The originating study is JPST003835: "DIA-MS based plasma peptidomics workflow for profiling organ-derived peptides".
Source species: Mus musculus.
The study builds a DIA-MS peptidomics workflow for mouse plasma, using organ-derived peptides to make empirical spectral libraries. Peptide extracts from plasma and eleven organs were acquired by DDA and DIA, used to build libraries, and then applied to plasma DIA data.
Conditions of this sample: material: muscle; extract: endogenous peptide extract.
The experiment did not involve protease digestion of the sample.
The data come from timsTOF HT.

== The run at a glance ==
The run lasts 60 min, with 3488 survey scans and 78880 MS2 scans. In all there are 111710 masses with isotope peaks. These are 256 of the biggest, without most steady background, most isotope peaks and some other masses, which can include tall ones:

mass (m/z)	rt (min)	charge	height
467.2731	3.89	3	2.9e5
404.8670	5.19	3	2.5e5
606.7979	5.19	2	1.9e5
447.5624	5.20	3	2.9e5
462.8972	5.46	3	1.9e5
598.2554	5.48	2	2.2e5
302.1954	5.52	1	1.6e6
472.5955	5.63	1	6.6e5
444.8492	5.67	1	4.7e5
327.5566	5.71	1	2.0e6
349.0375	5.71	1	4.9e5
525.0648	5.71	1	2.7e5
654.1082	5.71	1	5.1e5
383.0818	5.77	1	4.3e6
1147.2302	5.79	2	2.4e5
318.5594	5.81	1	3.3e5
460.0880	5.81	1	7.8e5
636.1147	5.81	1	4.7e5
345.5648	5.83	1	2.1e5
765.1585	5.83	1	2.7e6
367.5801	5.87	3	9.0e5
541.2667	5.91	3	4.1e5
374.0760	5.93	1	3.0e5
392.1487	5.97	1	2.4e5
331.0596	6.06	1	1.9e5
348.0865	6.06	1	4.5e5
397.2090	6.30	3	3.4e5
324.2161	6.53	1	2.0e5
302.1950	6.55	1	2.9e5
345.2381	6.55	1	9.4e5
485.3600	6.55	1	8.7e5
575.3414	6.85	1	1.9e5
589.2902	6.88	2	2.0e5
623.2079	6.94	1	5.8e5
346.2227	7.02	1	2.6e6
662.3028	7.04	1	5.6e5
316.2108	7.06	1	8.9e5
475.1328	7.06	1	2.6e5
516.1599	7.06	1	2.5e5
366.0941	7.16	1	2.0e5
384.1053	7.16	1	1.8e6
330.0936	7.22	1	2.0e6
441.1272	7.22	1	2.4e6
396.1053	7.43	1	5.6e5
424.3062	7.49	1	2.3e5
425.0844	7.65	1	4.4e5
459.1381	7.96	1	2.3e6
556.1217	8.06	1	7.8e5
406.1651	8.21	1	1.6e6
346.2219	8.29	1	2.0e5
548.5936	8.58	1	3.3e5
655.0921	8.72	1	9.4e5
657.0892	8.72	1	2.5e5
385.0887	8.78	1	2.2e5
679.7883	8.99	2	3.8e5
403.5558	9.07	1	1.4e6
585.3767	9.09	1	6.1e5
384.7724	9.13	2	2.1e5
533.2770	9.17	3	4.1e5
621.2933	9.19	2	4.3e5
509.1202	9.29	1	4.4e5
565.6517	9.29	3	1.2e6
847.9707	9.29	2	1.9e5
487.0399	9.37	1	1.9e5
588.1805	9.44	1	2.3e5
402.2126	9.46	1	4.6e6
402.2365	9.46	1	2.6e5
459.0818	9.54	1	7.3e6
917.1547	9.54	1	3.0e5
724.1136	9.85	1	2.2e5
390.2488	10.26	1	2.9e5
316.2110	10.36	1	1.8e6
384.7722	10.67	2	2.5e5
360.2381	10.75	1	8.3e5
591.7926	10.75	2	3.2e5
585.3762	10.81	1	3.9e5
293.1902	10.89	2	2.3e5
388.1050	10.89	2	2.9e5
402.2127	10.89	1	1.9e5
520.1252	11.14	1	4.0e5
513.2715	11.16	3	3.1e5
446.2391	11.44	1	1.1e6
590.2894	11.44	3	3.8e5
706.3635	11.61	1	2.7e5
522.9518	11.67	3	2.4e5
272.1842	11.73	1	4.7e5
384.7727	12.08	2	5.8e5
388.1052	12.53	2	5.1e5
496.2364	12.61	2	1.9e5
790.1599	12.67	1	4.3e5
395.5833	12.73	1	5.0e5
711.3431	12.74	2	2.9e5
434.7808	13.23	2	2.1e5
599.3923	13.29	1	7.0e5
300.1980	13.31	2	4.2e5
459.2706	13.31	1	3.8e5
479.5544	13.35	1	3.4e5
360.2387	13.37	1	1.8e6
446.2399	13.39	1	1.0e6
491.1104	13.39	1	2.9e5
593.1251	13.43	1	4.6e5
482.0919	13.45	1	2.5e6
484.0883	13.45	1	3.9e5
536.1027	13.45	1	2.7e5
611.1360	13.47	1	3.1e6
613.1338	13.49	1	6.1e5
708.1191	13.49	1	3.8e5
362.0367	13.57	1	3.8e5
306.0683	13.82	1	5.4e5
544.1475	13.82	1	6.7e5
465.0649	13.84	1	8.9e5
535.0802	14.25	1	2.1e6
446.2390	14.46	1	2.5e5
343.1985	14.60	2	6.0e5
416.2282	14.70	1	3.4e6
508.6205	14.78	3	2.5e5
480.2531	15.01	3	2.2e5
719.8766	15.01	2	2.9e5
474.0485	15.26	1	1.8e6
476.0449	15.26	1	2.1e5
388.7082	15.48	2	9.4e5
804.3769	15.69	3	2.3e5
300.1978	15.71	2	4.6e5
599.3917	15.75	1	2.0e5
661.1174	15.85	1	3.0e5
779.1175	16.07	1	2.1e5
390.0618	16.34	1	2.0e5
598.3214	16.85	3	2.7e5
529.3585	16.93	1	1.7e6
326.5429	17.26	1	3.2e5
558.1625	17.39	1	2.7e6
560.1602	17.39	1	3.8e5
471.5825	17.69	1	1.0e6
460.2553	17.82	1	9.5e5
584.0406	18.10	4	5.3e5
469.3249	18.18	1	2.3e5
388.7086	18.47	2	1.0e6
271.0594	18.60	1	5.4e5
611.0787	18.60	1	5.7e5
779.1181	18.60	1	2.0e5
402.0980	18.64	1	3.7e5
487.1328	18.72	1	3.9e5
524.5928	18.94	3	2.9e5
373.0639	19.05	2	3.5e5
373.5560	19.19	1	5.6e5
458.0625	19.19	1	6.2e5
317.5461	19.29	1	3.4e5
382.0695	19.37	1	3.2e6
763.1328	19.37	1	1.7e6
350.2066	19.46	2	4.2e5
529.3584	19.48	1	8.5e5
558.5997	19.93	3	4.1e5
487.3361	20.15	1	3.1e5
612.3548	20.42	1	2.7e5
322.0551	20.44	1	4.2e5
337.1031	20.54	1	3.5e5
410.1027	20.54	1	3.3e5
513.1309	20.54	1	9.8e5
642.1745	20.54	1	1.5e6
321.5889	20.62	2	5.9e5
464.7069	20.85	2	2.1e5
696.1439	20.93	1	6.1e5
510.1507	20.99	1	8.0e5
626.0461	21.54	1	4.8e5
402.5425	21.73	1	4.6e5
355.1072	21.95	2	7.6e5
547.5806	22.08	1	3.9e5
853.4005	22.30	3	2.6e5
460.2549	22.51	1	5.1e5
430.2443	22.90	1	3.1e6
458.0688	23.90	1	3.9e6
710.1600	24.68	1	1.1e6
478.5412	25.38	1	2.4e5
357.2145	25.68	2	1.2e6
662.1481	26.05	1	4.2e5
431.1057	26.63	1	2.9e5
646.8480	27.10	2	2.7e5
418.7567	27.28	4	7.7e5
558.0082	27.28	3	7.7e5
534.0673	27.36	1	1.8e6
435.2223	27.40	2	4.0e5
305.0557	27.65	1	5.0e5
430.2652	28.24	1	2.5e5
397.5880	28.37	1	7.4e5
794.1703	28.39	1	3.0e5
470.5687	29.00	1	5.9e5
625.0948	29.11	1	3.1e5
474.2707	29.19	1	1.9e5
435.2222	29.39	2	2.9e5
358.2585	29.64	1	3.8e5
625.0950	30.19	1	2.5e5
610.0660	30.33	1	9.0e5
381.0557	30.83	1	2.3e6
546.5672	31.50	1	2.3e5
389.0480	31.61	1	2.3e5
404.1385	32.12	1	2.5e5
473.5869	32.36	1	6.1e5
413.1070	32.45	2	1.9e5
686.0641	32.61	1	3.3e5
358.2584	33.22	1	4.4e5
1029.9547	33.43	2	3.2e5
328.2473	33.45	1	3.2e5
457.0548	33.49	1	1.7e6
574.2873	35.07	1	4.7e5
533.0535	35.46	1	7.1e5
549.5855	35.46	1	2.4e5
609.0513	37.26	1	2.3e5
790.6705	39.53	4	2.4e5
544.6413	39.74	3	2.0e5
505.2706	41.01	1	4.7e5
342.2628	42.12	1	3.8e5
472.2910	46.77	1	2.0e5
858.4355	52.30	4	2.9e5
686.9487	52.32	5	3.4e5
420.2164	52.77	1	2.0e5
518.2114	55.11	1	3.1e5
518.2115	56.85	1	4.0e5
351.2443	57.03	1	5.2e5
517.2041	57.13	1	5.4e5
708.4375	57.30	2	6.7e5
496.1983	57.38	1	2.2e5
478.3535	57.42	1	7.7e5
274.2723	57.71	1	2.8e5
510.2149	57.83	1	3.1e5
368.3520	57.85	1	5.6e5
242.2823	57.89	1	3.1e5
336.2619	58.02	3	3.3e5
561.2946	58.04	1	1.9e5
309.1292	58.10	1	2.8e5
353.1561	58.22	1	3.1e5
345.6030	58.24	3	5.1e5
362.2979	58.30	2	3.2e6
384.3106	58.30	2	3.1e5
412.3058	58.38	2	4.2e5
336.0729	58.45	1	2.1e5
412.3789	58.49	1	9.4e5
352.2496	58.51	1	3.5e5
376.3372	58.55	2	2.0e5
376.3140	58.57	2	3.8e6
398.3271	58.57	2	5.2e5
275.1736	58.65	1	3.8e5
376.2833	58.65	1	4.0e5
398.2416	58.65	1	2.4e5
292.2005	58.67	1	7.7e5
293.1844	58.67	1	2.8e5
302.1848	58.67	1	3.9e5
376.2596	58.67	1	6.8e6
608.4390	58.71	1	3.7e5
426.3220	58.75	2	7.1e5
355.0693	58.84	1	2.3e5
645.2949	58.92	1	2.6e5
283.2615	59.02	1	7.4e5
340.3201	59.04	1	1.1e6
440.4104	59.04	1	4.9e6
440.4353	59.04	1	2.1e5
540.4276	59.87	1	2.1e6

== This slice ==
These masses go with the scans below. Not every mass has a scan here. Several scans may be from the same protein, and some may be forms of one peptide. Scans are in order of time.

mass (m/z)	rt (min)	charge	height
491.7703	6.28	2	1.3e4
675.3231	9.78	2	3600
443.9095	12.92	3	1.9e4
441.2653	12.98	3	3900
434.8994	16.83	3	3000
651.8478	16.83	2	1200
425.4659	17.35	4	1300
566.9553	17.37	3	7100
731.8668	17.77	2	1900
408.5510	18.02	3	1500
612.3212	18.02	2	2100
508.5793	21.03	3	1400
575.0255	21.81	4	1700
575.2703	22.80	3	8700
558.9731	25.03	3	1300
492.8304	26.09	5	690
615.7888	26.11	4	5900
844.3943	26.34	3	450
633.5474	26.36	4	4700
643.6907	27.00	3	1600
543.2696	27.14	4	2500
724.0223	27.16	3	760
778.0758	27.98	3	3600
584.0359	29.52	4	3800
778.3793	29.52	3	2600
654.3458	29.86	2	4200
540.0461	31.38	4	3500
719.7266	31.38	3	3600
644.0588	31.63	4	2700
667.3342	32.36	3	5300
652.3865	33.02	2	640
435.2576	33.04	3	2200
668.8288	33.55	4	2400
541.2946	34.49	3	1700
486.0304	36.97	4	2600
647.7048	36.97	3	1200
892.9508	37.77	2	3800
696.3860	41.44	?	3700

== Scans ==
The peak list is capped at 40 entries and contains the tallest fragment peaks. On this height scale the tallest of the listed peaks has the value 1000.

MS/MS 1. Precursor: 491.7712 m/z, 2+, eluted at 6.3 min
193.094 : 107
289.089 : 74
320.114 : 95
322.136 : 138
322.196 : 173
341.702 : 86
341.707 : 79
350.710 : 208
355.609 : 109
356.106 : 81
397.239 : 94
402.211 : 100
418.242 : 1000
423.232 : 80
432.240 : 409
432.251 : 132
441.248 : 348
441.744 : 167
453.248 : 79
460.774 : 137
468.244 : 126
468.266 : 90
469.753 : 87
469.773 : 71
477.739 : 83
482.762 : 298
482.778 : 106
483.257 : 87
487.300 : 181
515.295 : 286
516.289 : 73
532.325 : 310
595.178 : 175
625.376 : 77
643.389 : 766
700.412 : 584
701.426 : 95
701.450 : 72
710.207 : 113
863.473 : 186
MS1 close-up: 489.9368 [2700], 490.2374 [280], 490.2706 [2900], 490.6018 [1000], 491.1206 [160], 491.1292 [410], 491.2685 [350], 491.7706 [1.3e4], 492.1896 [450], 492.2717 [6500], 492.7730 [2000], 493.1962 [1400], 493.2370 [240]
Best hit: TGRSIKGYT
Certainty: 99%
Source protein: Creatine kinase M-type (Ckm, P07310)
Assignments: b4-NH3^2+ = 193.094 | y3-H2O = 322.136 | b6^2+ = 322.196 | b7-H2O^2+ = 341.702 | b7^2+ = 350.710 | b4 = 402.211 | b8-H2O^2+ = 423.232 | b8^2+ = 432.240 | y8^2+ = 441.248 | y4 = 468.244 | prec-H2O^2+ = 482.762 | prec-NH3^2+ = 483.257 | a5 = 487.300 | b5 = 515.295 | b6-H2O = 625.376 | b6 = 643.389 | b7 = 700.412 | b8 = 863.473

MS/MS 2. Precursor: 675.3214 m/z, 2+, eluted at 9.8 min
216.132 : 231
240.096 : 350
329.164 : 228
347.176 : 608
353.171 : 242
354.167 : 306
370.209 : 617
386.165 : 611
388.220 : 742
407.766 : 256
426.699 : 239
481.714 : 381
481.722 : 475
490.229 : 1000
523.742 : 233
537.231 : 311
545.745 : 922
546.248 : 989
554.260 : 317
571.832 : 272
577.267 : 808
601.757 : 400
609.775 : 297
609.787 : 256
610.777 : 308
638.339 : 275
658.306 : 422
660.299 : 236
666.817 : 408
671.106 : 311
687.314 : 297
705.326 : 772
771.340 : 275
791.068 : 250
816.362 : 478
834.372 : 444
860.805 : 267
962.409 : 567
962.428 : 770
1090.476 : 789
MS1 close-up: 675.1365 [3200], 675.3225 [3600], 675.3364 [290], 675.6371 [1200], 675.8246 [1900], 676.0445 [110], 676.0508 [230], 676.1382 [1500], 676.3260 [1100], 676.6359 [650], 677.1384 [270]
Best hit: KSMTEQEQQQL
Certainty: 99%
Source protein: Creatine kinase M-type (Ckm, P07310)
Assignments: b2 = 216.132 | b3-H2O = 329.164 | b3 = 347.176 | b6^2+ = 353.171 | y3-H2O = 370.209 | int. QEQ = 386.165 | y3 = 388.220 | b8^2+ = 481.714 | b9-NH3^2+ = 537.231 | b9^2+ = 545.745 | b9^2+ 13C = 546.248 | b5 = 577.267 | b10^2+ = 609.775 | prec-NH3^2+ = 666.817 | b6-H2O = 687.314 | b6 = 705.326 | b7-H2O = 816.362 | b7 = 834.372 | b8 = 962.428 | b9 = 1090.476

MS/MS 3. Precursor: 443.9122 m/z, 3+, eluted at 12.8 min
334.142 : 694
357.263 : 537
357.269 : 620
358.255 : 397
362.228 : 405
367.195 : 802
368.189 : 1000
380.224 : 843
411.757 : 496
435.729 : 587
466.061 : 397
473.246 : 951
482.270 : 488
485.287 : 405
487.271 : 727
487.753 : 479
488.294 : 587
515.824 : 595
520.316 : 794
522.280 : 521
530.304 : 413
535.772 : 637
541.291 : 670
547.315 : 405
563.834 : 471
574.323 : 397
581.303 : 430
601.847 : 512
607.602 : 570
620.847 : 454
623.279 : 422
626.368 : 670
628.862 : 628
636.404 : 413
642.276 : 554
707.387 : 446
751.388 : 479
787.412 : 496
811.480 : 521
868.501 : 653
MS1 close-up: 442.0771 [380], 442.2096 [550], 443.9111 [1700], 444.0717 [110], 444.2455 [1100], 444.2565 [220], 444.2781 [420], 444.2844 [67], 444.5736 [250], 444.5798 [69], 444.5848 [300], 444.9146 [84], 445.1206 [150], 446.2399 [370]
Best hit: GEFKGKYYPLK
Certainty: 90%
Source protein: Creatine kinase M-type (Ckm, P07310)
Assignments: b3 = 334.142 | y4 = 520.316 | b9^2+ = 535.772 | y6 = 811.480 | y7 = 868.501

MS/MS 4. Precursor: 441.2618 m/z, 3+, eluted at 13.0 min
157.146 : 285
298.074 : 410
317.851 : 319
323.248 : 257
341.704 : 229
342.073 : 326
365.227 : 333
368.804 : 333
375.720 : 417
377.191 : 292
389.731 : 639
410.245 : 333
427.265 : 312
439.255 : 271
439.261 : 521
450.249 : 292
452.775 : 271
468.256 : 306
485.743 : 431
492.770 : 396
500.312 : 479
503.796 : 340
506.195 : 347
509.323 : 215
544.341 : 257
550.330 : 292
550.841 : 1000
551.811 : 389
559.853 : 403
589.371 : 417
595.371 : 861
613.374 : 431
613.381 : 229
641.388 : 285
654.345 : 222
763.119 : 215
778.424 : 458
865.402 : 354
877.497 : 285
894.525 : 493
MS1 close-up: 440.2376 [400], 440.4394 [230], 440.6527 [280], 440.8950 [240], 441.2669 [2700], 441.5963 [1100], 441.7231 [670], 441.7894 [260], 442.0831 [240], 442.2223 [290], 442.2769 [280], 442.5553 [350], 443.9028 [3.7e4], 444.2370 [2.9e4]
Best hit: TGLRGGVHVKLAN
Certainty: 70%
Close rivals: none of these (prob. 30%)
Source protein: Creatine kinase M-type (Ckm, P07310), if the peptide is right
Assignments: int. HVK = 365.227 | b4-H2O = 410.245 | y4-H2O = 427.265 | b9^2+ = 439.255 | b5-NH3 = 468.256 | y5 = 544.341 | b11-H2O^2+ = 550.841 | b11^2+ = 559.853 | b12^2+ = 595.371 | b8 = 778.424 | b9 = 877.497 | y9 = 894.525

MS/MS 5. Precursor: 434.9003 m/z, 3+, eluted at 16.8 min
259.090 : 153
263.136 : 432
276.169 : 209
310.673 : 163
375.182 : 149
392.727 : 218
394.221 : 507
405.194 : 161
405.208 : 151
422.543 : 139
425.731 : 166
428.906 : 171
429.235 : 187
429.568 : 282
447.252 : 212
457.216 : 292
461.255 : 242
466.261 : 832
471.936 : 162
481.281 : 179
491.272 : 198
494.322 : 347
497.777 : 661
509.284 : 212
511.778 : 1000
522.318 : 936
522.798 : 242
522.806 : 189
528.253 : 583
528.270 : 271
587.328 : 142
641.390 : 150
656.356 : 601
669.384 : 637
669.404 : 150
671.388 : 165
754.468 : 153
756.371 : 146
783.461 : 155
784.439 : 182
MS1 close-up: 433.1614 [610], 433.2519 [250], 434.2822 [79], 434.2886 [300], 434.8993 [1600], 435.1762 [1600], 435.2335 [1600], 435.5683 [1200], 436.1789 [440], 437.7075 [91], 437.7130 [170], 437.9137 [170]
Best hit: EEIFKKAGHPF
Certainty: 99%
Source protein: Creatine kinase M-type (Ckm, P07310)
Assignments: b2 = 259.090 | y2 = 263.136 | y7^2+ = 392.727 | int. KAGH = 394.221 | y4 = 457.216 | y8^2+ = 466.261 | b9-H2O^2+ = 511.778 | y9^2+ = 522.806 | y5 = 528.253 | y10^2+ = 587.328 | y6 = 656.356 | y7 = 784.439

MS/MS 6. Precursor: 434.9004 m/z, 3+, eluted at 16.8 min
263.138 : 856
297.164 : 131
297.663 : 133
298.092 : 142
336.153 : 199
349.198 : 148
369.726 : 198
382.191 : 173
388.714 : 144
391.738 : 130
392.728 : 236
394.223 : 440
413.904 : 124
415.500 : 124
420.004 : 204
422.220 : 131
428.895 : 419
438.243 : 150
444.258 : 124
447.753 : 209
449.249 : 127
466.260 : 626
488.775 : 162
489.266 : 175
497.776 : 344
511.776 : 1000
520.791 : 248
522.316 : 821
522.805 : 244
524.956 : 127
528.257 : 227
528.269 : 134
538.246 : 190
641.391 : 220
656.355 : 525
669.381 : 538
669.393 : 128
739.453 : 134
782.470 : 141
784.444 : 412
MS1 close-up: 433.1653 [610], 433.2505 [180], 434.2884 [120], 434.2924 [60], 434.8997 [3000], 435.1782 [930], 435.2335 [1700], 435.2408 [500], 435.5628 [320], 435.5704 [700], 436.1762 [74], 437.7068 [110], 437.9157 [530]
The same precursor as scan 5 and at about the same time. Recurring here: that scan's y2, y5, y6, y7, y7^2+, y8^2+ and y9^2+.
Best hit: EEIFKKAGHPF
Certainty: 99%
Source protein: Creatine kinase M-type (Ckm, P07310)
Assignments: y2 = 263.138 | y7^2+ = 392.728 | int. KAGH = 394.223 | prec-H2O^3+ = 428.895 | y8^2+ = 466.260 | b9-H2O^2+ = 511.776 | y9^2+ = 522.805 | y5 = 528.257 | y6 = 656.355 | y7 = 784.444

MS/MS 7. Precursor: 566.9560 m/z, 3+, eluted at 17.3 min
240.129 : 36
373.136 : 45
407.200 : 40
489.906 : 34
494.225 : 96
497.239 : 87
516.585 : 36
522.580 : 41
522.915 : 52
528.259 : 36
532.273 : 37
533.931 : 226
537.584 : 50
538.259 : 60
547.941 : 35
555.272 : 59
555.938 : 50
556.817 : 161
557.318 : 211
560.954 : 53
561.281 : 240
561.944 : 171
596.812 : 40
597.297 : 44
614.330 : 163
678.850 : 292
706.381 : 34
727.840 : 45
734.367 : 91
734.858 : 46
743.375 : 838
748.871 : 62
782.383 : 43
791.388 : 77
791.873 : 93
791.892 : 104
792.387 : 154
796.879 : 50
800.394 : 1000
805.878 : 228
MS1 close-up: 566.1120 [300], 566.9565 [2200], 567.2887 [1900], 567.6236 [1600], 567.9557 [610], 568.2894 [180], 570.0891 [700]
Best hit: VNEEDHLRVISMEK
Certainty: 99%
Source protein: Creatine kinase M-type (Ckm, P07310)
Assignments: int. NEE = 373.136 | y3 = 407.200 | y4 = 494.225 | b8^2+ = 497.239 | y13^3+ = 533.931 | b9-NH3^2+ = 538.259 | y9^2+ = 556.817 | y9^2+ 13C = 557.318 | prec-H2O^3+ = 560.954 | prec-NH3^3+ = 561.281 | y10^2+ = 614.330 | y11^2+ = 678.850 | y6 = 706.381 | y12-H2O^2+ = 734.367 | y12-NH3^2+ = 734.858 | y12^2+ = 743.375 | y13-H2O^2+ = 791.388 | y13-NH3^2+ = 791.873 | y13-H2O^2+ 13C = 791.892 | y13-H2O^2+ 13C2 = 792.387 | y13^2+ = 800.394

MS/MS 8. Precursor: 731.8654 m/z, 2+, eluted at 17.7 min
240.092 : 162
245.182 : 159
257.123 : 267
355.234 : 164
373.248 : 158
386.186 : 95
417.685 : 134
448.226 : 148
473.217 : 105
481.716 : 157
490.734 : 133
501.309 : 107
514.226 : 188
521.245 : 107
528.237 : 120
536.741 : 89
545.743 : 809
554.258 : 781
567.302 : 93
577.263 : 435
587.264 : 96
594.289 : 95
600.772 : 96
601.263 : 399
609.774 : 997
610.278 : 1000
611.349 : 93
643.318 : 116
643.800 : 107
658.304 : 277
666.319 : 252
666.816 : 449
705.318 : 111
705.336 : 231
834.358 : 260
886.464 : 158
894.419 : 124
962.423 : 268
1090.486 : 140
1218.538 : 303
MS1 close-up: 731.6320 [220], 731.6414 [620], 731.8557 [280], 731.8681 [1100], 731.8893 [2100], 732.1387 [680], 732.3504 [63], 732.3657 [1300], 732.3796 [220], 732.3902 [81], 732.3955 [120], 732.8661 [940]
Relative to scan 2, this peptide measures about 113.09 Da heavier. Shared peaks include scan 2's b5, b6, b7, b8, b8^2+, b9, b9^2+ and b10^2+. Moved by the same mass: that scan's y3 to 501.309 (y4 here).
Best hit: KSMTEQEQQQLI
Certainty: 99%
Source protein: Creatine kinase M-type (Ckm, P07310)
Assignments: y2 = 245.182 | int. QQ = 257.123 | y3-H2O = 355.234 | y3 = 373.248 | b7^2+ = 417.685 | b4 = 448.226 | b8^2+ = 481.716 | y4 = 501.309 | int. QEQQ = 514.226 | b9-H2O^2+ = 536.741 | b9^2+ = 545.743 | b5 = 577.263 | b10-H2O^2+ = 600.772 | b10-NH3^2+ = 601.263 | b10^2+ = 609.774 | b10^2+ 13C = 610.278 | b11^2+ = 666.319 | b6 = 705.318 | b7 = 834.358 | y7 = 886.464 | b8 = 962.423 | b9 = 1090.486 | b10 = 1218.538

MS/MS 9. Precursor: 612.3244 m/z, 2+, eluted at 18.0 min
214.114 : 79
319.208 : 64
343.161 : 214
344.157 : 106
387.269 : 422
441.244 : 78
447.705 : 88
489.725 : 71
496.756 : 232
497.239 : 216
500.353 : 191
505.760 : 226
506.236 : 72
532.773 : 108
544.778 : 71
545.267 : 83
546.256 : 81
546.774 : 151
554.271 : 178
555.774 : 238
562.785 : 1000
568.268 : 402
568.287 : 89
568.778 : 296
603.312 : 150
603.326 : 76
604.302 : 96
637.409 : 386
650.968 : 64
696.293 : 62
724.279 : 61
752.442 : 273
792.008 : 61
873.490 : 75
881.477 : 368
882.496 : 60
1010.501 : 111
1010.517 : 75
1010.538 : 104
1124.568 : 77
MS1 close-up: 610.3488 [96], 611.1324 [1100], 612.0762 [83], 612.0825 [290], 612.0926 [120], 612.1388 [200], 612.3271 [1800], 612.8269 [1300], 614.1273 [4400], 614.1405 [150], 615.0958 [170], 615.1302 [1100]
Against scan 7, this peptide measures about 475.21 Da lighter. The peaks in common include that scan's b8^2+. Shifted by that mass, divided by the ion's charge: that scan's y9^2+ to 319.208 (y5^2+ here), y11^2+ to 441.244 (y7^2+ here), y12^2+ to 505.760 (y8^2+ here), y13^2+ to 562.785 (y9^2+ here).
Best hit: VNEEDHLRVI
Certainty: 99%
Source protein: Creatine kinase M-type (Ckm, P07310)
Assignments: b2 = 214.114 | y5^2+ = 319.208 | b3 = 343.161 | y3 = 387.269 | y7^2+ = 441.244 | y8-H2O^2+ = 496.756 | b8^2+ = 497.239 | y4 = 500.353 | y8^2+ = 505.760 | b9^2+ = 546.774 | y9-NH3^2+ = 554.271 | y9^2+ = 562.785 | prec-H2O^2+ = 603.312 | y5 = 637.409 | a6 = 696.293 | b6 = 724.279 | y6 = 752.442 | y7 = 881.477 | y8 = 1010.517 | y9 = 1124.568

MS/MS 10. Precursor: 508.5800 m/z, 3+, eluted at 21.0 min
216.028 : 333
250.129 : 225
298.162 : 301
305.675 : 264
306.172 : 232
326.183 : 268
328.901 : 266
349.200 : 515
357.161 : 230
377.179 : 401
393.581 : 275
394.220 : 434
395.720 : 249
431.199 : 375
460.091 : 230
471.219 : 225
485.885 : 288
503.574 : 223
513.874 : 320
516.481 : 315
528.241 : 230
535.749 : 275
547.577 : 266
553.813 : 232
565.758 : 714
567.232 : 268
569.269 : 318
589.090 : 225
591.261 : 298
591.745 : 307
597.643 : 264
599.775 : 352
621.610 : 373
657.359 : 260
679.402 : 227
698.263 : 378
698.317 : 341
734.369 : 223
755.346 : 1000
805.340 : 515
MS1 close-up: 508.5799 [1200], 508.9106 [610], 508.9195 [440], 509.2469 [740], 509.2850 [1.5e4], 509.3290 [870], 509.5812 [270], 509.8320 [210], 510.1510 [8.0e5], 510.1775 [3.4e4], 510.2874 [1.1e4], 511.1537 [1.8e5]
Best hit: KAGHPFMWNEHLG
Certainty: 90%
Source protein: Creatine kinase M-type (Ckm, P07310)
Assignments: y3 = 326.183 | b4 = 394.220 | y9^2+ = 565.758 | int. WNEH = 567.232 | y5 = 569.269 | b10-NH3^2+ = 591.261 | b10^2+ = 599.775 | y12^2+ = 698.317 | y6 = 755.346

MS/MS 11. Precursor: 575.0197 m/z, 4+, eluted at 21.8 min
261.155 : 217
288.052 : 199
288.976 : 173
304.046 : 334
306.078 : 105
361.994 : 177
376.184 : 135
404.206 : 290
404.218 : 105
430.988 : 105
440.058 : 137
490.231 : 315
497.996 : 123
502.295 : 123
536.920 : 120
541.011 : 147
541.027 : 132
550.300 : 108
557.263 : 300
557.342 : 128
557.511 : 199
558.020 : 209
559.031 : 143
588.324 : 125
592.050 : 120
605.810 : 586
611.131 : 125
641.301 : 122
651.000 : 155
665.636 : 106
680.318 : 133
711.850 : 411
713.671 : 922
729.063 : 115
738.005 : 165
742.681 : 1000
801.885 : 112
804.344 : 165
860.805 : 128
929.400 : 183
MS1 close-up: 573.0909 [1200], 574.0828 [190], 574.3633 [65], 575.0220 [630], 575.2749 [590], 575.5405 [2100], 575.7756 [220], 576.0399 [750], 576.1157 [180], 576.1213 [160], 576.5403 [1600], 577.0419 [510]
Best hit: ASGMARDWPDARGIWHNDNK
Certainty: 90%
Source protein: Creatine kinase M-type (Ckm, P07310) (or a close relative)
Assignments: y2 = 261.155 | y3 = 376.184 | y10^3+ = 404.206 | y4 = 490.231 | y13^3+ = 536.920 | y19^4+ = 557.263 | y19^4+ 13C = 557.511 | y10^2+ = 605.810 | b17^3+ = 641.301 | y12^2+ = 711.850 | y18^3+ = 713.671 | y19^3+ = 742.681

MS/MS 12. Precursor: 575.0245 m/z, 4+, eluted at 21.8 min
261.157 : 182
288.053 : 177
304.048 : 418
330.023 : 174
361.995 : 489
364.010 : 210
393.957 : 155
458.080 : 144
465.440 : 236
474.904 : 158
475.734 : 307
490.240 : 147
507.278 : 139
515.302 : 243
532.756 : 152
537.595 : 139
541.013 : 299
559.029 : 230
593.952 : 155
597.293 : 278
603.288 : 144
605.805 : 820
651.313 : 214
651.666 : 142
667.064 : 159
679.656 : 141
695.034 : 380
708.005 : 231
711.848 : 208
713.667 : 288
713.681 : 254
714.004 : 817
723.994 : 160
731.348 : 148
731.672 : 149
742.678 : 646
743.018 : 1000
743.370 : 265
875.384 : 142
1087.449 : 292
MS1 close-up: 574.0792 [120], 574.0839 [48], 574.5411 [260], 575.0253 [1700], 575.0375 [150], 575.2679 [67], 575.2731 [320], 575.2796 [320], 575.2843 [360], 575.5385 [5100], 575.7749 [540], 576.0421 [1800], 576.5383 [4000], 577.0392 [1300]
The same precursor as scan 11 and at about the same time. Shared peaks include scan 11's y2, y10^2+, y12^2+, y18^3+ and y19^3+.
Best hit: ASGMARDWPDARGIWHNDNK
Certainty: 90%
Source protein: Creatine kinase M-type (Ckm, P07310) (or a close relative)
Assignments: y2 = 261.157 | y12^3+ = 474.904 | y10-NH3^2+ = 597.293 | b16^3+ = 603.288 | y10^2+ = 605.805 | b18^3+ = 679.656 | y12^2+ = 711.848 | y18^3+ = 713.667 | y19^3+ = 742.678 | y19^3+ 13C = 743.018 | b8 = 875.384 | b10 = 1087.449

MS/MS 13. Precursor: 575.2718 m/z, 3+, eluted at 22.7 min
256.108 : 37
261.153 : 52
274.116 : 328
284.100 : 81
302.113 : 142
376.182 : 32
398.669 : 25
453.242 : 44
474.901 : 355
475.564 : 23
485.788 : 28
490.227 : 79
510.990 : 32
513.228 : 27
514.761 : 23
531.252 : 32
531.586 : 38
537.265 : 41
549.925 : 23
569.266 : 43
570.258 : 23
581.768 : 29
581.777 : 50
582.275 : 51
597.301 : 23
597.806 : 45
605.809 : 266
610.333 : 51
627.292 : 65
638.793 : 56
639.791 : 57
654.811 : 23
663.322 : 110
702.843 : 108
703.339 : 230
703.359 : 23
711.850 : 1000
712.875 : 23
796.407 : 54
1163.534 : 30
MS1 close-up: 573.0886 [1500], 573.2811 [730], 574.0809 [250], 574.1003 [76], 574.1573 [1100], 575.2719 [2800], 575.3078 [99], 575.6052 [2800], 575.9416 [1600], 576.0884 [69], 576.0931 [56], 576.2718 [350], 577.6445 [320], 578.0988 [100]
Compared with scan 11, this peptide measures about 573.26 Da lighter. Shared peaks include scan 11's y2, y3, y4, y10^2+ and y12^2+.
Best hit: DWPDARGIWHNDNK
Certainty: 99%
Source protein: Creatine kinase M-type (Ckm, P07310) (or a close relative)
Assignments: y2 = 261.153 | a2 = 274.116 | b2-H2O = 284.100 | b2 = 302.113 | y3 = 376.182 | y6-NH3^2+ = 398.669 | y12^3+ = 474.901 | y4 = 490.227 | prec-H2O^3+ = 569.266 | y10-NH3^2+ = 597.301 | y10^2+ = 605.809 | int. PDARGI = 610.333 | y5 = 627.292 | y11-NH3^2+ = 654.811 | y11^2+ = 663.322 | y12-H2O^2+ = 702.843 | y12-NH3^2+ = 703.339 | y12^2+ = 711.850

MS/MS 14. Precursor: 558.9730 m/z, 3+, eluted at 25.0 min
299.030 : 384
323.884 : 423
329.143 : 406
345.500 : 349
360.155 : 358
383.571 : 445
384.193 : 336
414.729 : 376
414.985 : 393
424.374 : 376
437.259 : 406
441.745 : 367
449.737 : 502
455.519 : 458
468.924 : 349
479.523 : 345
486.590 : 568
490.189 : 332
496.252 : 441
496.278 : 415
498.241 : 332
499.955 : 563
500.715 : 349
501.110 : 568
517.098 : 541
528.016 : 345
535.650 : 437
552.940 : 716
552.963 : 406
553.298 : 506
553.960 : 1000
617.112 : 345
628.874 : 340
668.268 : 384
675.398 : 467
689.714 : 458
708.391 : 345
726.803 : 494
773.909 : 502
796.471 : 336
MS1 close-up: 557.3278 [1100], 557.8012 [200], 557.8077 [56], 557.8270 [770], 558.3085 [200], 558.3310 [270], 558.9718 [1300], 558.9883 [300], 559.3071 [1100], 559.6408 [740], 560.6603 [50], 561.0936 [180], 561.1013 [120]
Best hit: KIEEIFKKAGHPFM
Certainty: 35%
Close rivals: none of these (prob. 65%)
Source protein: Creatine kinase M-type (Ckm, P07310), if the peptide is right
Assignments: y8-NH3^2+ = 449.737 | prec-H2O^3+ = 552.963 | prec-NH3^3+ = 553.298 | y13^2+ = 773.909

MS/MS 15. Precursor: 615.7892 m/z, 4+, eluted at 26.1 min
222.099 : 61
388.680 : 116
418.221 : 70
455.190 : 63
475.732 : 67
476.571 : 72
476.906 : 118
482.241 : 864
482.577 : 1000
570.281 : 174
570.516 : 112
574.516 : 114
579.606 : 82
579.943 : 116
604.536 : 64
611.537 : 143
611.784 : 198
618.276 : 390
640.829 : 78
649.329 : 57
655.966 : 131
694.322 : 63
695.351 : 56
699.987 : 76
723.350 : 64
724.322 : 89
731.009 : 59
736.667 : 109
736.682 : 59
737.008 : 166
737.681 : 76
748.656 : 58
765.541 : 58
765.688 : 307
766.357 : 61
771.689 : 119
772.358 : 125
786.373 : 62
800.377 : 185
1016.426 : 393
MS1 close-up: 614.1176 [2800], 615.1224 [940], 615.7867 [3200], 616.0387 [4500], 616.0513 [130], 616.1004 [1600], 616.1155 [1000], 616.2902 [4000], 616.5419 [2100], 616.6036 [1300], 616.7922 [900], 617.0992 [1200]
Best hit: SGMARDWPDARGIWHNDNKSF
Certainty: 90%
Source protein: Creatine kinase M-type (Ckm, P07310)
Assignments: y12^3+ = 482.241 | y12^3+ 13C = 482.577 | b15^3+ = 579.606 | b15^3+ 13C = 579.943 | prec-NH3^4+ = 611.537 | prec-NH3^4+ 13C = 611.784 | b17^3+ = 655.966 | y6 = 724.322 | b19^3+ = 736.682 | b20^3+ = 765.688 | b14^2+ = 800.377 | b9 = 1016.426

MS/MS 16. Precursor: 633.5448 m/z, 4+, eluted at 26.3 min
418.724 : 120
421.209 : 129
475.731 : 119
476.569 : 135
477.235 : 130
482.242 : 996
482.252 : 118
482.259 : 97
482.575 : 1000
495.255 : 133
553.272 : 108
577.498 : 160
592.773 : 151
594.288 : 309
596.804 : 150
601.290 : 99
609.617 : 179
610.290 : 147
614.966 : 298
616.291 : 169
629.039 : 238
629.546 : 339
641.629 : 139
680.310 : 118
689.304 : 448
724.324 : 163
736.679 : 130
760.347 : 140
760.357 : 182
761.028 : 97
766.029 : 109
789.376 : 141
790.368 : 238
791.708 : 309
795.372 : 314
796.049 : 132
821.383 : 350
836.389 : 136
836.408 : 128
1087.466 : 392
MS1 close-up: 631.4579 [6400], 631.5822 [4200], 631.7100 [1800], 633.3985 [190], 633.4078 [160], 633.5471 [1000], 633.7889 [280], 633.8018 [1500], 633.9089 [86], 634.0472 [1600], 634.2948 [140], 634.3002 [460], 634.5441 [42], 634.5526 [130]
Compared with scan 15, the neutral mass is about 71.02 Da heavier. Recurring here: that scan's y6 and y12^3+. Moved by the same mass, divided by the ion's charge: scan 15's b9 to 1087.466 (b10 here), b19^3+ to 760.357 (b20^3+ here), b20^3+ to 789.376 (b21^3+ here).
Best hit: ASGMARDWPDARGIWHNDNKSF
Certainty: 90%
Source protein: Creatine kinase M-type (Ckm, P07310)
Assignments: y12^3+ = 482.242 | y12^3+ 13C = 482.575 | y4 = 495.255 | y5 = 610.290 | y15^3+ = 614.966 | prec-H2O^4+ = 629.039 | b7 = 689.304 | y6 = 724.324 | b20^3+ = 760.357 | b21^3+ = 789.376 | y20^3+ = 791.708 | b10 = 1087.466

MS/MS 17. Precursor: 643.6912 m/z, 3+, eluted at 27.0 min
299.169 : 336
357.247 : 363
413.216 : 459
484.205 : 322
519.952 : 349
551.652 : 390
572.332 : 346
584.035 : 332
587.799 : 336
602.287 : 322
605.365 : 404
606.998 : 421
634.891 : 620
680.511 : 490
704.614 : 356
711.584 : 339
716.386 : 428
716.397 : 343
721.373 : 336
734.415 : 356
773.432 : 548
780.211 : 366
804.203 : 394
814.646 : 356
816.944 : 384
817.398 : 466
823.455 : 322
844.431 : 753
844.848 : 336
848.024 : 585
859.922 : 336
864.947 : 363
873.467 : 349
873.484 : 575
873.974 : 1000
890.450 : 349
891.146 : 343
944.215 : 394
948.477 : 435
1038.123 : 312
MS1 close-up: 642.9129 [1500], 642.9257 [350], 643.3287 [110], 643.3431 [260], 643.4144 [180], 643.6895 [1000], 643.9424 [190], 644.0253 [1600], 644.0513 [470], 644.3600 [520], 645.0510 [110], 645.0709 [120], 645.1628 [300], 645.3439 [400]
Best hit: not identified

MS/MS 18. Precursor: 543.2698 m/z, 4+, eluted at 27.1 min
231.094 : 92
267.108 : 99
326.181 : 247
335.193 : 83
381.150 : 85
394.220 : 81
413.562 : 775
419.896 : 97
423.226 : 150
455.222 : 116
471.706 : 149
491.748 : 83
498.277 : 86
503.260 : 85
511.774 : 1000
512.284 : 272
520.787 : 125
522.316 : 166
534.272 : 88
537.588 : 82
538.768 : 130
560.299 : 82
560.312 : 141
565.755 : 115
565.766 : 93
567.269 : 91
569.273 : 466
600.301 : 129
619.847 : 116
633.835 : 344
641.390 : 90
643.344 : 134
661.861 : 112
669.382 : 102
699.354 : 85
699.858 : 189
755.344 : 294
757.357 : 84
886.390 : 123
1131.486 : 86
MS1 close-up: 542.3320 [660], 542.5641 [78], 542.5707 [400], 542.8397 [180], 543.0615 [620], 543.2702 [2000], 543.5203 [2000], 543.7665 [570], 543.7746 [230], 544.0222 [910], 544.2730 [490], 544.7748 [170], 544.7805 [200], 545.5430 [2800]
Against scan 10, this peptide measures about 646.33 Da heavier. The peaks in common include scan 10's y3, y5, y6 and y9^2+.
Best hit: EEIFKKAGHPFMWNEHLG
Certainty: 90%
Source protein: Creatine kinase M-type (Ckm, P07310)
Assignments: a2 = 231.094 | int. EH = 267.108 | y3 = 326.181 | int. NEH = 381.150 | int. KAGH = 394.220 | y4 = 455.222 | b9-H2O^2+ = 511.774 | b9^2+ = 520.787 | prec-H2O^4+ = 538.768 | b10-H2O^2+ = 560.299 | y9^2+ = 565.755 | y5 = 569.273 | y15^3+ = 600.301 | b11-H2O^2+ = 633.835 | b12-H2O^2+ = 699.354 | b12-NH3^2+ = 699.858 | y6 = 755.344 | y7 = 886.390

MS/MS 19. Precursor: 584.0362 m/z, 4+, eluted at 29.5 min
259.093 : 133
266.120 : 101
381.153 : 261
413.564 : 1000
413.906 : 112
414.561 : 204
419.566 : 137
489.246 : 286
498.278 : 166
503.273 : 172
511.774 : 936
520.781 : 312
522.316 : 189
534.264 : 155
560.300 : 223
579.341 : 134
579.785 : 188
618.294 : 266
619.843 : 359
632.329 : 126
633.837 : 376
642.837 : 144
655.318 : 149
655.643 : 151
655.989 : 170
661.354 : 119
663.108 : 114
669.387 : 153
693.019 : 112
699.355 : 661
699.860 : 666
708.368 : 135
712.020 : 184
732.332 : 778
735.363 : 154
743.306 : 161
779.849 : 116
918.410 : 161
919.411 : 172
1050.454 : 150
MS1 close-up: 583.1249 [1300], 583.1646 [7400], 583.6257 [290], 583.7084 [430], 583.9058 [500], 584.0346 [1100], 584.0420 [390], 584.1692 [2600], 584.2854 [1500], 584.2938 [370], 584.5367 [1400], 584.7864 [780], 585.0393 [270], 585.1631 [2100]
Relative to scan 18, this peptide measures about 163.07 Da heavier. The peaks in common include that scan's b9^2+. Moved by the same mass: scan 18's y3 to 489.246 (y4 here), y4 to 618.294 (y5 here), y5 to 732.332 (y6 here), y6 to 918.410 (y7 here).
Best hit: EEIFKKAGHPFMWNEHLGY
Certainty: 99%
Source protein: Creatine kinase M-type (Ckm, P07310)
Assignments: b2 = 259.093 | int. NEH = 381.153 | y4 = 489.246 | b9-H2O^2+ = 511.774 | b9^2+ = 520.781 | b10-H2O^2+ = 560.300 | y5 = 618.294 | b11-H2O^2+ = 633.837 | b11^2+ = 642.837 | b12-H2O^2+ = 699.355 | b12-H2O^2+ 13C = 699.860 | b12^2+ = 708.368 | y6 = 732.332 | y18^3+ = 735.363 | y13^2+ = 779.849 | y7 = 918.410 | y7 13C = 919.411

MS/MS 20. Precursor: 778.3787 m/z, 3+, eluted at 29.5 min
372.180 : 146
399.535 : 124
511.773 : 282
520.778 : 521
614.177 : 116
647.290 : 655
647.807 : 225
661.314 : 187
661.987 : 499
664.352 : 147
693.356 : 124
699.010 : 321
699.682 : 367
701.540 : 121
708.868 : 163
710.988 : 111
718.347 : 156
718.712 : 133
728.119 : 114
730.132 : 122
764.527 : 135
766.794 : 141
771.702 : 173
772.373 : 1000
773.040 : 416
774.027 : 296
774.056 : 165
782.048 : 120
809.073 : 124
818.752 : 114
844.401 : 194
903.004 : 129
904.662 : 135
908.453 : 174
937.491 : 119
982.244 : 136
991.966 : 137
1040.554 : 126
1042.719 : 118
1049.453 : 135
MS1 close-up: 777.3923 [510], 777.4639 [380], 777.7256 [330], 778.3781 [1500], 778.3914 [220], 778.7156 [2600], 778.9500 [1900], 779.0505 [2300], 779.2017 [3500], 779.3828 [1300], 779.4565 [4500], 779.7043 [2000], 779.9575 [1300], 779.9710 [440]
Against scan 18, the neutral mass is about 163.06 Da heavier. The peaks in common include scan 18's b9^2+. Shifted by that mass, divided by the ion's charge: scan 18's y7 to 1049.453 (y8 here), y9^2+ to 647.290 (y10^2+ here).
Best hit: EEIFKKAGHPFMWNEHLGY
Certainty: 60%
Close rivals: none of these (prob. 40%)
Source protein: Creatine kinase M-type (Ckm, P07310), if the peptide is right
Assignments: b3 = 372.180 | b9-H2O^2+ = 511.773 | b9^2+ = 520.778 | y10^2+ = 647.290 | prec-H2O^3+ = 772.373 | b9 = 1040.554 | y8 = 1049.453

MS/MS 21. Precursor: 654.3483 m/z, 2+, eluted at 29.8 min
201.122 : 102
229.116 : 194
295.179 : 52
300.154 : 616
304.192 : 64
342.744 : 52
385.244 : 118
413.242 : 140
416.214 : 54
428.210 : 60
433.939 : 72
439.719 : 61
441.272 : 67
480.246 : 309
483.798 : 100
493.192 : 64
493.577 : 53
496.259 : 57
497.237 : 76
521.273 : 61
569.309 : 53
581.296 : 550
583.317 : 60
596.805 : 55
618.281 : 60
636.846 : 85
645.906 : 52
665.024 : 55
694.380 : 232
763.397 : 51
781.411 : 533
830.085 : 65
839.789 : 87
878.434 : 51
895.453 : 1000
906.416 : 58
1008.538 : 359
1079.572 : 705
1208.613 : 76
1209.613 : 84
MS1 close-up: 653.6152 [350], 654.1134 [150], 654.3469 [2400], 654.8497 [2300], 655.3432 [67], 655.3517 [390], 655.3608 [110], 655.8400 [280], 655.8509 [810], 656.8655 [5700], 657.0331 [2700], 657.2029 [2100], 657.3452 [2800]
Best hit: VEALNSLTGEFK
Certainty: 99%
Source protein: Creatine kinase M-type (Ckm, P07310)
Assignments: a2 = 201.122 | b2 = 229.116 | b3 = 300.154 | a4 = 385.244 | b4 = 413.242 | int. NSLT = 416.214 | y8-NH3^2+ = 439.719 | y4 = 480.246 | y9-NH3^2+ = 496.259 | y5 = 581.296 | y6 = 694.380 | y7-H2O = 763.397 | y7 = 781.411 | y8-NH3 = 878.434 | y8 = 895.453 | y9 = 1008.538 | y10 = 1079.572 | y11 = 1208.613 | y11 13C = 1209.613

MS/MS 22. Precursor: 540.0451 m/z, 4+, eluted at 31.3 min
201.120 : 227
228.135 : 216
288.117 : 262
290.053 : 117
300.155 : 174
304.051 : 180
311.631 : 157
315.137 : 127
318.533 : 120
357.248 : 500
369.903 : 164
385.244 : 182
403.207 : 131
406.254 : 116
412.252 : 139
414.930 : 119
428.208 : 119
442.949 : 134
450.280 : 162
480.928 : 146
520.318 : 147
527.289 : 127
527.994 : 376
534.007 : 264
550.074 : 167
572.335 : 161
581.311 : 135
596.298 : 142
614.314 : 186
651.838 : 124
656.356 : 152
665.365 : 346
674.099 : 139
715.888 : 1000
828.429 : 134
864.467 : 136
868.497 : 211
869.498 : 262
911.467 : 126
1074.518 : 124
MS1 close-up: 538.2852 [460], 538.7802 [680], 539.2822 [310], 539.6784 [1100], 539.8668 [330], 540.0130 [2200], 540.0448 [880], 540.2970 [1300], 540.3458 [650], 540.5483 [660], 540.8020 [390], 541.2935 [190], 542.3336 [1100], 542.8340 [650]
Best hit: VEALNSLTGEFKGKYYPLK
Certainty: 99%
Source protein: Creatine kinase M-type (Ckm, P07310)
Assignments: a2 = 201.120 | int. LN = 228.135 | b3 = 300.155 | y3 = 357.248 | y4 = 520.318 | b5 = 527.289 | y9^2+ = 572.335 | b6-H2O = 596.298 | b6 = 614.314 | y11-H2O^2+ = 656.356 | y11^2+ = 665.365 | y12^2+ = 715.888 | y15-NH3^2+ = 864.467 | y7 = 868.497

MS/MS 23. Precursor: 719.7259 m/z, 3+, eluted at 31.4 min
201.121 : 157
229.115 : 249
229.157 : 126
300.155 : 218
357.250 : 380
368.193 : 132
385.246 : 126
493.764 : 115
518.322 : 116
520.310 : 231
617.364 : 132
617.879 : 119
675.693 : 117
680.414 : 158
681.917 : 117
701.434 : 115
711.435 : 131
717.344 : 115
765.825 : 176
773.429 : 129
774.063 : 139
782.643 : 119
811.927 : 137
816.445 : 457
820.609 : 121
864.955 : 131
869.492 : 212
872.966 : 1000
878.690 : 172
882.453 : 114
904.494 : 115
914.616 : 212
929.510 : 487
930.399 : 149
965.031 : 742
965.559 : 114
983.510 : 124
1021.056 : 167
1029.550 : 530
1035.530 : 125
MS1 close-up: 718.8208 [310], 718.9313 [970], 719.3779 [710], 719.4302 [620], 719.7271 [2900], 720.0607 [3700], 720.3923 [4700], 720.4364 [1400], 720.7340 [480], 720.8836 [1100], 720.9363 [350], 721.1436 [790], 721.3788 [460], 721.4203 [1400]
Same neutral mass as scan 22, in a different charge state and at about the same time. Shared peaks include that scan's b3, y3 and y4.
Best hit: VEALNSLTGEFKGKYYPLK
Certainty: 90%
Source protein: Creatine kinase M-type (Ckm, P07310)
Assignments: a2 = 201.121 | b2 = 229.115 | b3 = 300.155 | y3 = 357.250 | y4 = 520.310 | y15^2+ = 872.966 | y16^2+ = 929.510 | y17^2+ = 965.031 | y18^2+ = 1029.550

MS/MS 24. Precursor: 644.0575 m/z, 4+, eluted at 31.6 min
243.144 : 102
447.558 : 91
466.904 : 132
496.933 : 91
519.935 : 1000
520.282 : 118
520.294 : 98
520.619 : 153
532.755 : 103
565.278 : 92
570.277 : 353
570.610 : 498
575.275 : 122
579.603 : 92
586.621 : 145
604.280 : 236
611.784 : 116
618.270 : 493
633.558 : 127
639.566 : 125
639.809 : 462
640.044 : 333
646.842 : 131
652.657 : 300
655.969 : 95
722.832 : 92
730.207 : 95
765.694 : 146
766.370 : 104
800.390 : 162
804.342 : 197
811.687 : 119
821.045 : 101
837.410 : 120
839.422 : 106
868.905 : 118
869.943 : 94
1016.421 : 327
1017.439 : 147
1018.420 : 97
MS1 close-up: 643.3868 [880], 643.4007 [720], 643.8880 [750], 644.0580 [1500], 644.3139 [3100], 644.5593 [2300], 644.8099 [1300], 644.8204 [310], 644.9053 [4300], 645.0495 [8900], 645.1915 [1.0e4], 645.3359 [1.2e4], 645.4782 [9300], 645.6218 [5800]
Against scan 15, the neutral mass is about 113.07 Da heavier. Recurring here: scan 15's b9, b14^2+, b15^3+, b17^3+ and b20^3+. Shifted by that mass, divided by the ion's charge: that scan's y6 to 837.410 (y7 here), y12^3+ to 519.935 (y13^3+ here).
Best hit: SGMARDWPDARGIWHNDNKSFL
Certainty: 90%
Source protein: Creatine kinase M-type (Ckm, P07310)
Assignments: int. NK = 243.144 | y13^3+ = 519.935 | b15^3+ = 579.603 | b6 = 618.270 | prec-H2O^4+ = 639.566 | prec-NH3^4+ = 639.809 | y16^3+ = 652.657 | b17^3+ = 655.969 | b20^3+ = 765.694 | b14^2+ = 800.390 | b7 = 804.342 | y7 = 837.410 | b15^2+ = 868.905 | b9 = 1016.421

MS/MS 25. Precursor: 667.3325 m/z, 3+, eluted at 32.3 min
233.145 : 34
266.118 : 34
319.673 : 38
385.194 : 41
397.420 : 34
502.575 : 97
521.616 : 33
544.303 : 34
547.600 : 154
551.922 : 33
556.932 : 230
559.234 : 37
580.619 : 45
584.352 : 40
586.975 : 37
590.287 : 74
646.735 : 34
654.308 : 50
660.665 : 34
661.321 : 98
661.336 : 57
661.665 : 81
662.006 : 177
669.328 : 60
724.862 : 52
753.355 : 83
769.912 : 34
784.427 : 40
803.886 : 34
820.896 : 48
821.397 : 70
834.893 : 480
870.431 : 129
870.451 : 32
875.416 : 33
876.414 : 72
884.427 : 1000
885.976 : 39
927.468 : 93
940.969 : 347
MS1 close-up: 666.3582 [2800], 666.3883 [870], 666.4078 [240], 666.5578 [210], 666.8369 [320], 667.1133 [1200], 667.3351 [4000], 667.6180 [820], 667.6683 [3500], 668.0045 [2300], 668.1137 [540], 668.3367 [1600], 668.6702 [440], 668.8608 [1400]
Best hit: KAGHPFMWNEHLGYVLT
Certainty: 99%
Source protein: Creatine kinase M-type (Ckm, P07310)
Assignments: b6^2+ = 319.673 | b7^2+ = 385.194 | prec-H2O^3+ = 661.336 | prec-NH3^3+ = 661.665 | prec-NH3^3+ 13C = 662.006 | b12^2+ = 724.862 | b13^2+ = 753.355 | y7-H2O = 784.427 | y13^2+ = 803.886 | b14^2+ = 834.893 | b15-H2O^2+ = 875.416 | b15^2+ = 884.427 | b16^2+ = 940.969

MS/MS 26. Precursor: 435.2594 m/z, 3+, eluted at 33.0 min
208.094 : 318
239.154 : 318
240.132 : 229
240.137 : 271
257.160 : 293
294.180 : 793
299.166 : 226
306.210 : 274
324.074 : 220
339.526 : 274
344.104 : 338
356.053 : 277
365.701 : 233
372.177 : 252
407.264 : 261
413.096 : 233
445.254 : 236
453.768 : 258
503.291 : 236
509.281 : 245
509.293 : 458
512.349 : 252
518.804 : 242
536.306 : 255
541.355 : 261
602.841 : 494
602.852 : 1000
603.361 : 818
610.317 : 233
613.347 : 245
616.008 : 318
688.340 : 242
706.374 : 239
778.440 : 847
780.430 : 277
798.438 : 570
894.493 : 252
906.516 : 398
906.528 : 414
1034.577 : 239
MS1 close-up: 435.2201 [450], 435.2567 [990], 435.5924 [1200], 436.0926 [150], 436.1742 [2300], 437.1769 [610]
Best hit: VGLQKIEEIFK
Certainty: 99%
Source protein: Creatine kinase M-type (Ckm, P07310)
Assignments: y2 = 294.180 | int. IEE = 372.177 | y3 = 407.264 | y7-NH3^2+ = 445.254 | y7^2+ = 453.768 | y8-NH3^2+ = 509.281 | y4 = 536.306 | y10^2+ = 602.852 | y6 = 778.440 | y7 = 906.528 | y8 = 1034.577

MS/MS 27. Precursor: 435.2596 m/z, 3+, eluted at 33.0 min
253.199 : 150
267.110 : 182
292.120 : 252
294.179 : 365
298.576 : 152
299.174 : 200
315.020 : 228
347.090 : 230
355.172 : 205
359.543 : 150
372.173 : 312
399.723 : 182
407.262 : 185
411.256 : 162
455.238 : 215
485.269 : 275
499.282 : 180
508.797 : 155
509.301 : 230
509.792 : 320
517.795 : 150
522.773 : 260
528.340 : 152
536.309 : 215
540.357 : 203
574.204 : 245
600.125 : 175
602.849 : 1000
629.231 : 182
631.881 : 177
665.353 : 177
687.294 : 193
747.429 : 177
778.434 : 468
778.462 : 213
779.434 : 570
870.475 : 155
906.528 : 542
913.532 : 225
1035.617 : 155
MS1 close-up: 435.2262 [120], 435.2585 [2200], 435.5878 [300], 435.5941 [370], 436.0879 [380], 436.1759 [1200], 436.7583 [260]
Same precursor as scan 26 and at about the same time. The peaks in common include scan 26's y2, y3, y4, y6, y7 and y10^2+.
Best hit: VGLQKIEEIFK
Certainty: 99%
Source protein: Creatine kinase M-type (Ckm, P07310)
Assignments: y2 = 294.179 | int. IEE = 372.173 | y3 = 407.262 | y8-H2O^2+ = 508.797 | b5-NH3 = 509.301 | y8^2+ = 517.795 | y4 = 536.309 | y10^2+ = 602.849 | y5 = 665.353 | y6 = 778.434 | y7 = 906.528

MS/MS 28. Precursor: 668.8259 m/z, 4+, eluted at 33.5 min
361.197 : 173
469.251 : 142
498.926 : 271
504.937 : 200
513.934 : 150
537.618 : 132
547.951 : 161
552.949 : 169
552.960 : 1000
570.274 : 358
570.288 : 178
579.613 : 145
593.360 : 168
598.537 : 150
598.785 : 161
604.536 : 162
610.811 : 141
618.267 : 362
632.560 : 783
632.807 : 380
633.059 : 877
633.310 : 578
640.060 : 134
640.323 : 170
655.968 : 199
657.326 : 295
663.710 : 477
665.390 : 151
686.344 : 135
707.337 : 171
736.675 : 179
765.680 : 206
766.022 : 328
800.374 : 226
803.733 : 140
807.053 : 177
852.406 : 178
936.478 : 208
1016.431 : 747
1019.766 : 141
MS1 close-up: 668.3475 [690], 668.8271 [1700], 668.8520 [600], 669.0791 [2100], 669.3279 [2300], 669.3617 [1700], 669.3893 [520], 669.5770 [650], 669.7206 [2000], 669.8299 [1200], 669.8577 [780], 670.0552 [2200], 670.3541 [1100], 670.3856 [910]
Compared with scan 24, this peptide measures about 99.07 Da heavier. Shared peaks include scan 24's b6, b9, b14^2+, b15^3+, b17^3+ and b20^3+. Moved by the same mass, divided by the ion's charge: that scan's y7 to 936.478 (y8 here), y13^3+ to 552.960 (y14^3+ here).
Best hit: SGMARDWPDARGIWHNDNKSFLV
Certainty: 90%
Source protein: Creatine kinase M-type (Ckm, P07310)
Assignments: y14^3+ = 552.960 | b15^3+ = 579.613 | y5 = 593.360 | b6 = 618.267 | b17^3+ = 655.968 | b13^2+ = 707.337 | b19^3+ = 736.675 | b20^3+ = 765.680 | b14^2+ = 800.374 | b22^3+ = 852.406 | y8 = 936.478 | b9 = 1016.431

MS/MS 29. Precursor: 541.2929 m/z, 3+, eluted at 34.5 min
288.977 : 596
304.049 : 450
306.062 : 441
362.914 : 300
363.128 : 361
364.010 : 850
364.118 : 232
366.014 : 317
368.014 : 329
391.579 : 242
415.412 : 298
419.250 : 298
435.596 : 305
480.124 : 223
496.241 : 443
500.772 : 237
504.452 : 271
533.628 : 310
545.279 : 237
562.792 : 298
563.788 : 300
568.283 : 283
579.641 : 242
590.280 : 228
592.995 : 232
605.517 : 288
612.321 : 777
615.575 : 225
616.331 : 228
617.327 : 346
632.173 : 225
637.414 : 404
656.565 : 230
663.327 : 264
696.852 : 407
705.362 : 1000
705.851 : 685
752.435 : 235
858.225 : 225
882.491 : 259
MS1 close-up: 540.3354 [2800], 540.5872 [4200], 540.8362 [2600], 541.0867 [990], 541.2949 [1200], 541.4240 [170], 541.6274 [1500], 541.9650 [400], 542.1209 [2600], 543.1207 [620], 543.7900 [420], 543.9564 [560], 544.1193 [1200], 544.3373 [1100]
Relative to scan 9, this peptide measures about 398.22 Da heavier. Shared peaks include scan 9's y5, y6 and y9^2+.
Best hit: LVWVNEEDHLRVI
Certainty: 90%
Source protein: Creatine kinase M-type (Ckm, P07310)
Assignments: y9^2+ = 562.792 | y10^2+ = 612.321 | y5 = 637.414 | y11-NH3^2+ = 696.852 | y11^2+ = 705.362 | y6 = 752.435

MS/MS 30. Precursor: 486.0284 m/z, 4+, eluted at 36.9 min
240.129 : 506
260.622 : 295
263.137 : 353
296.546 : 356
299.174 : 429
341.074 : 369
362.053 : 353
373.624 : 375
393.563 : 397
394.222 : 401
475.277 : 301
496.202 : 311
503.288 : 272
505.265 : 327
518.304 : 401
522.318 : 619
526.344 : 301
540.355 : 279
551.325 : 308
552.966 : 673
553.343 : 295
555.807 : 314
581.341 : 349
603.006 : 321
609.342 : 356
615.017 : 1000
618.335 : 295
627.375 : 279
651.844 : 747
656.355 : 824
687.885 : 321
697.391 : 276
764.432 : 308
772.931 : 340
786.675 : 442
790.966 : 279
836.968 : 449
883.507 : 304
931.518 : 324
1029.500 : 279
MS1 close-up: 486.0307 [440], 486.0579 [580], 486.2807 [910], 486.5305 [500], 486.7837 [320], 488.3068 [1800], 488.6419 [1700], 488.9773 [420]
Best hit: VGLQKIEEIFKKAGHPF
Certainty: 90%
Source protein: Creatine kinase M-type (Ckm, P07310)
Assignments: y2 = 263.137 | b5 = 526.344 | y11^2+ = 651.844 | y6 = 656.355 | y8 = 931.518

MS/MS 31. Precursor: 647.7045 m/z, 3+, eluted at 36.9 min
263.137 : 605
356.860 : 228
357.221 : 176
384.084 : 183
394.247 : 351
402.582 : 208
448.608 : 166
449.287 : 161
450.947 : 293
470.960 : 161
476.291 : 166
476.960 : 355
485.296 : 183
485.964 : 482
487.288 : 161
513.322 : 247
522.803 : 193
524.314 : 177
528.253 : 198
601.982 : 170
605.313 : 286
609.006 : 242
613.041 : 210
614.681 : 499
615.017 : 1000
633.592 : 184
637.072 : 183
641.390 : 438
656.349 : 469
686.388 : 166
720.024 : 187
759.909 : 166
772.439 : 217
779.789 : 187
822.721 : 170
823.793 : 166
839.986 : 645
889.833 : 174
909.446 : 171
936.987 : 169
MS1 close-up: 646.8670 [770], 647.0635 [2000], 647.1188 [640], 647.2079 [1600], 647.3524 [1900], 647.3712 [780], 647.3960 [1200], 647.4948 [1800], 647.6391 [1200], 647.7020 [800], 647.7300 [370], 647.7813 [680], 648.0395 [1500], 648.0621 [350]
Against scan 6, the neutral mass is about 638.41 Da heavier. Recurring here: that scan's y2, y5, y6 and y9^2+.
Best hit: VGLQKIEEIFKKAGHPF
Certainty: 90%
Source protein: Creatine kinase M-type (Ckm, P07310)
Assignments: y2 = 263.137 | y9^2+ = 522.803 | y5 = 528.253 | y16^3+ = 614.681 | y16^3+ 13C = 615.017 | y6 = 656.349 | y13^2+ = 772.439 | b15^2+ = 839.986

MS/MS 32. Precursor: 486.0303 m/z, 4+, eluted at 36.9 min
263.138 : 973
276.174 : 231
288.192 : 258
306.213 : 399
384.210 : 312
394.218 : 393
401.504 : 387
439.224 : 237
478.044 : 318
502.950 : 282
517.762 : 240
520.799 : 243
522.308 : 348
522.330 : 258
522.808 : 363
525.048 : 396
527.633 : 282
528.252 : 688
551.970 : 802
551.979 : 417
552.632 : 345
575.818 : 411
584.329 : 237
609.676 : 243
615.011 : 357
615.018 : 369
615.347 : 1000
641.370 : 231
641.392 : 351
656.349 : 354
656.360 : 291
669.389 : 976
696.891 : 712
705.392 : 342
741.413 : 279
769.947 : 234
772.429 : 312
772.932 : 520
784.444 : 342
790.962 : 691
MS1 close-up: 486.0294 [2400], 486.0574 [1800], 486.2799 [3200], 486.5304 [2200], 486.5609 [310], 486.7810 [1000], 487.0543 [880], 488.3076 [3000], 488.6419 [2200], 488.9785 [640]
Same neutral mass as scan 31, in a different charge state and at about the same time. Shared peaks include scan 31's y2, y5, y6, y9^2+ and y13^2+.
Best hit: VGLQKIEEIFKKAGHPF
Certainty: 90%
Source protein: Creatine kinase M-type (Ckm, P07310)
Assignments: y2 = 263.138 | y7-NH3^2+ = 384.210 | int. KAGH = 394.218 | y9^2+ = 522.808 | y5 = 528.252 | y6 = 656.349 | y13^2+ = 772.429 | y13^2+ 13C = 772.932 | y7 = 784.444

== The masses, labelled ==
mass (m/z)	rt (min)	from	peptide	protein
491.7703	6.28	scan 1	TGRSIKGYT	Ckm
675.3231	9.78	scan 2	KSMTEQEQQQL	Ckm
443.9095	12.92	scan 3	GEFKGKYYPLK	Ckm
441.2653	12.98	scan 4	TGLRGGVHVKLAN (uncertain)	Ckm, if the peptide is right
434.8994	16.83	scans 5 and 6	EEIFKKAGHPF	Ckm
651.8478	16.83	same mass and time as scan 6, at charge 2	EEIFKKAGHPF	Ckm
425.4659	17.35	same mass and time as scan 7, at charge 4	VNEEDHLRVISMEK	Ckm
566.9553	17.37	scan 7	VNEEDHLRVISMEK	Ckm
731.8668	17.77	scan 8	KSMTEQEQQQLI	Ckm
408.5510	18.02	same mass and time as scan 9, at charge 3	VNEEDHLRVI	Ckm
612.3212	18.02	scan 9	VNEEDHLRVI	Ckm
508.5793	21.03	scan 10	KAGHPFMWNEHLG	Ckm
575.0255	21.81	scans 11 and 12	ASGMARDWPDARGIWHNDNK	Ckm (or a close relative)
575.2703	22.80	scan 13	DWPDARGIWHNDNK	Ckm (or a close relative)
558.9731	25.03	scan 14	KIEEIFKKAGHPFM (only a guess)	Ckm, if the peptide is right
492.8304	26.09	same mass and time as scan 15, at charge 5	SGMARDWPDARGIWHNDNKSF	Ckm
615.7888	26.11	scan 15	SGMARDWPDARGIWHNDNKSF	Ckm
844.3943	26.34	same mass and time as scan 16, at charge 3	ASGMARDWPDARGIWHNDNKSF	Ckm
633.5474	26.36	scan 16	ASGMARDWPDARGIWHNDNKSF	Ckm
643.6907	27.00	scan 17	unlabelled	-
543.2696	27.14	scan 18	EEIFKKAGHPFMWNEHLG	Ckm
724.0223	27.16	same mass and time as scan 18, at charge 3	EEIFKKAGHPFMWNEHLG	Ckm
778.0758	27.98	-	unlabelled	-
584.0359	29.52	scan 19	EEIFKKAGHPFMWNEHLGY	Ckm
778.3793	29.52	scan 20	EEIFKKAGHPFMWNEHLGY (uncertain)	Ckm, if the peptide is right
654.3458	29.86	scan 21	VEALNSLTGEFK	Ckm
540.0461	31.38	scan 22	VEALNSLTGEFKGKYYPLK	Ckm
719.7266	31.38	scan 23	VEALNSLTGEFKGKYYPLK	Ckm
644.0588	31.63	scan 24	SGMARDWPDARGIWHNDNKSFL	Ckm
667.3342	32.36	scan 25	KAGHPFMWNEHLGYVLT	Ckm
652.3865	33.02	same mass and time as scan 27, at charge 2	VGLQKIEEIFK	Ckm
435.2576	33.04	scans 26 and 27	VGLQKIEEIFK	Ckm
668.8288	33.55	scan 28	SGMARDWPDARGIWHNDNKSFLV	Ckm
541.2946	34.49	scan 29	LVWVNEEDHLRVI	Ckm
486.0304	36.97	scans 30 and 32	VGLQKIEEIFKKAGHPF	Ckm
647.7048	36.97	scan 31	VGLQKIEEIFKKAGHPF	Ckm
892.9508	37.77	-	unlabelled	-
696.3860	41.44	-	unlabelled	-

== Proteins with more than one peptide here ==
- Scans 1, 2, 3, 5, 6, 7, 8, 9, 10, 11, 12, 13, 15, 16, 18, 19, 21, 22, 23, 24, 25, 26, 27, 28, 29, 30, 31 and 32: 22 peptides of Creatine kinase M-type (Ckm, P07310). These scans cover residues 133-141, 159-188, 204-242 and 255-282 of its 381 residues. 2 of the peptides could also come from a close relative. Scans 4, 14 and 20 may belong here too.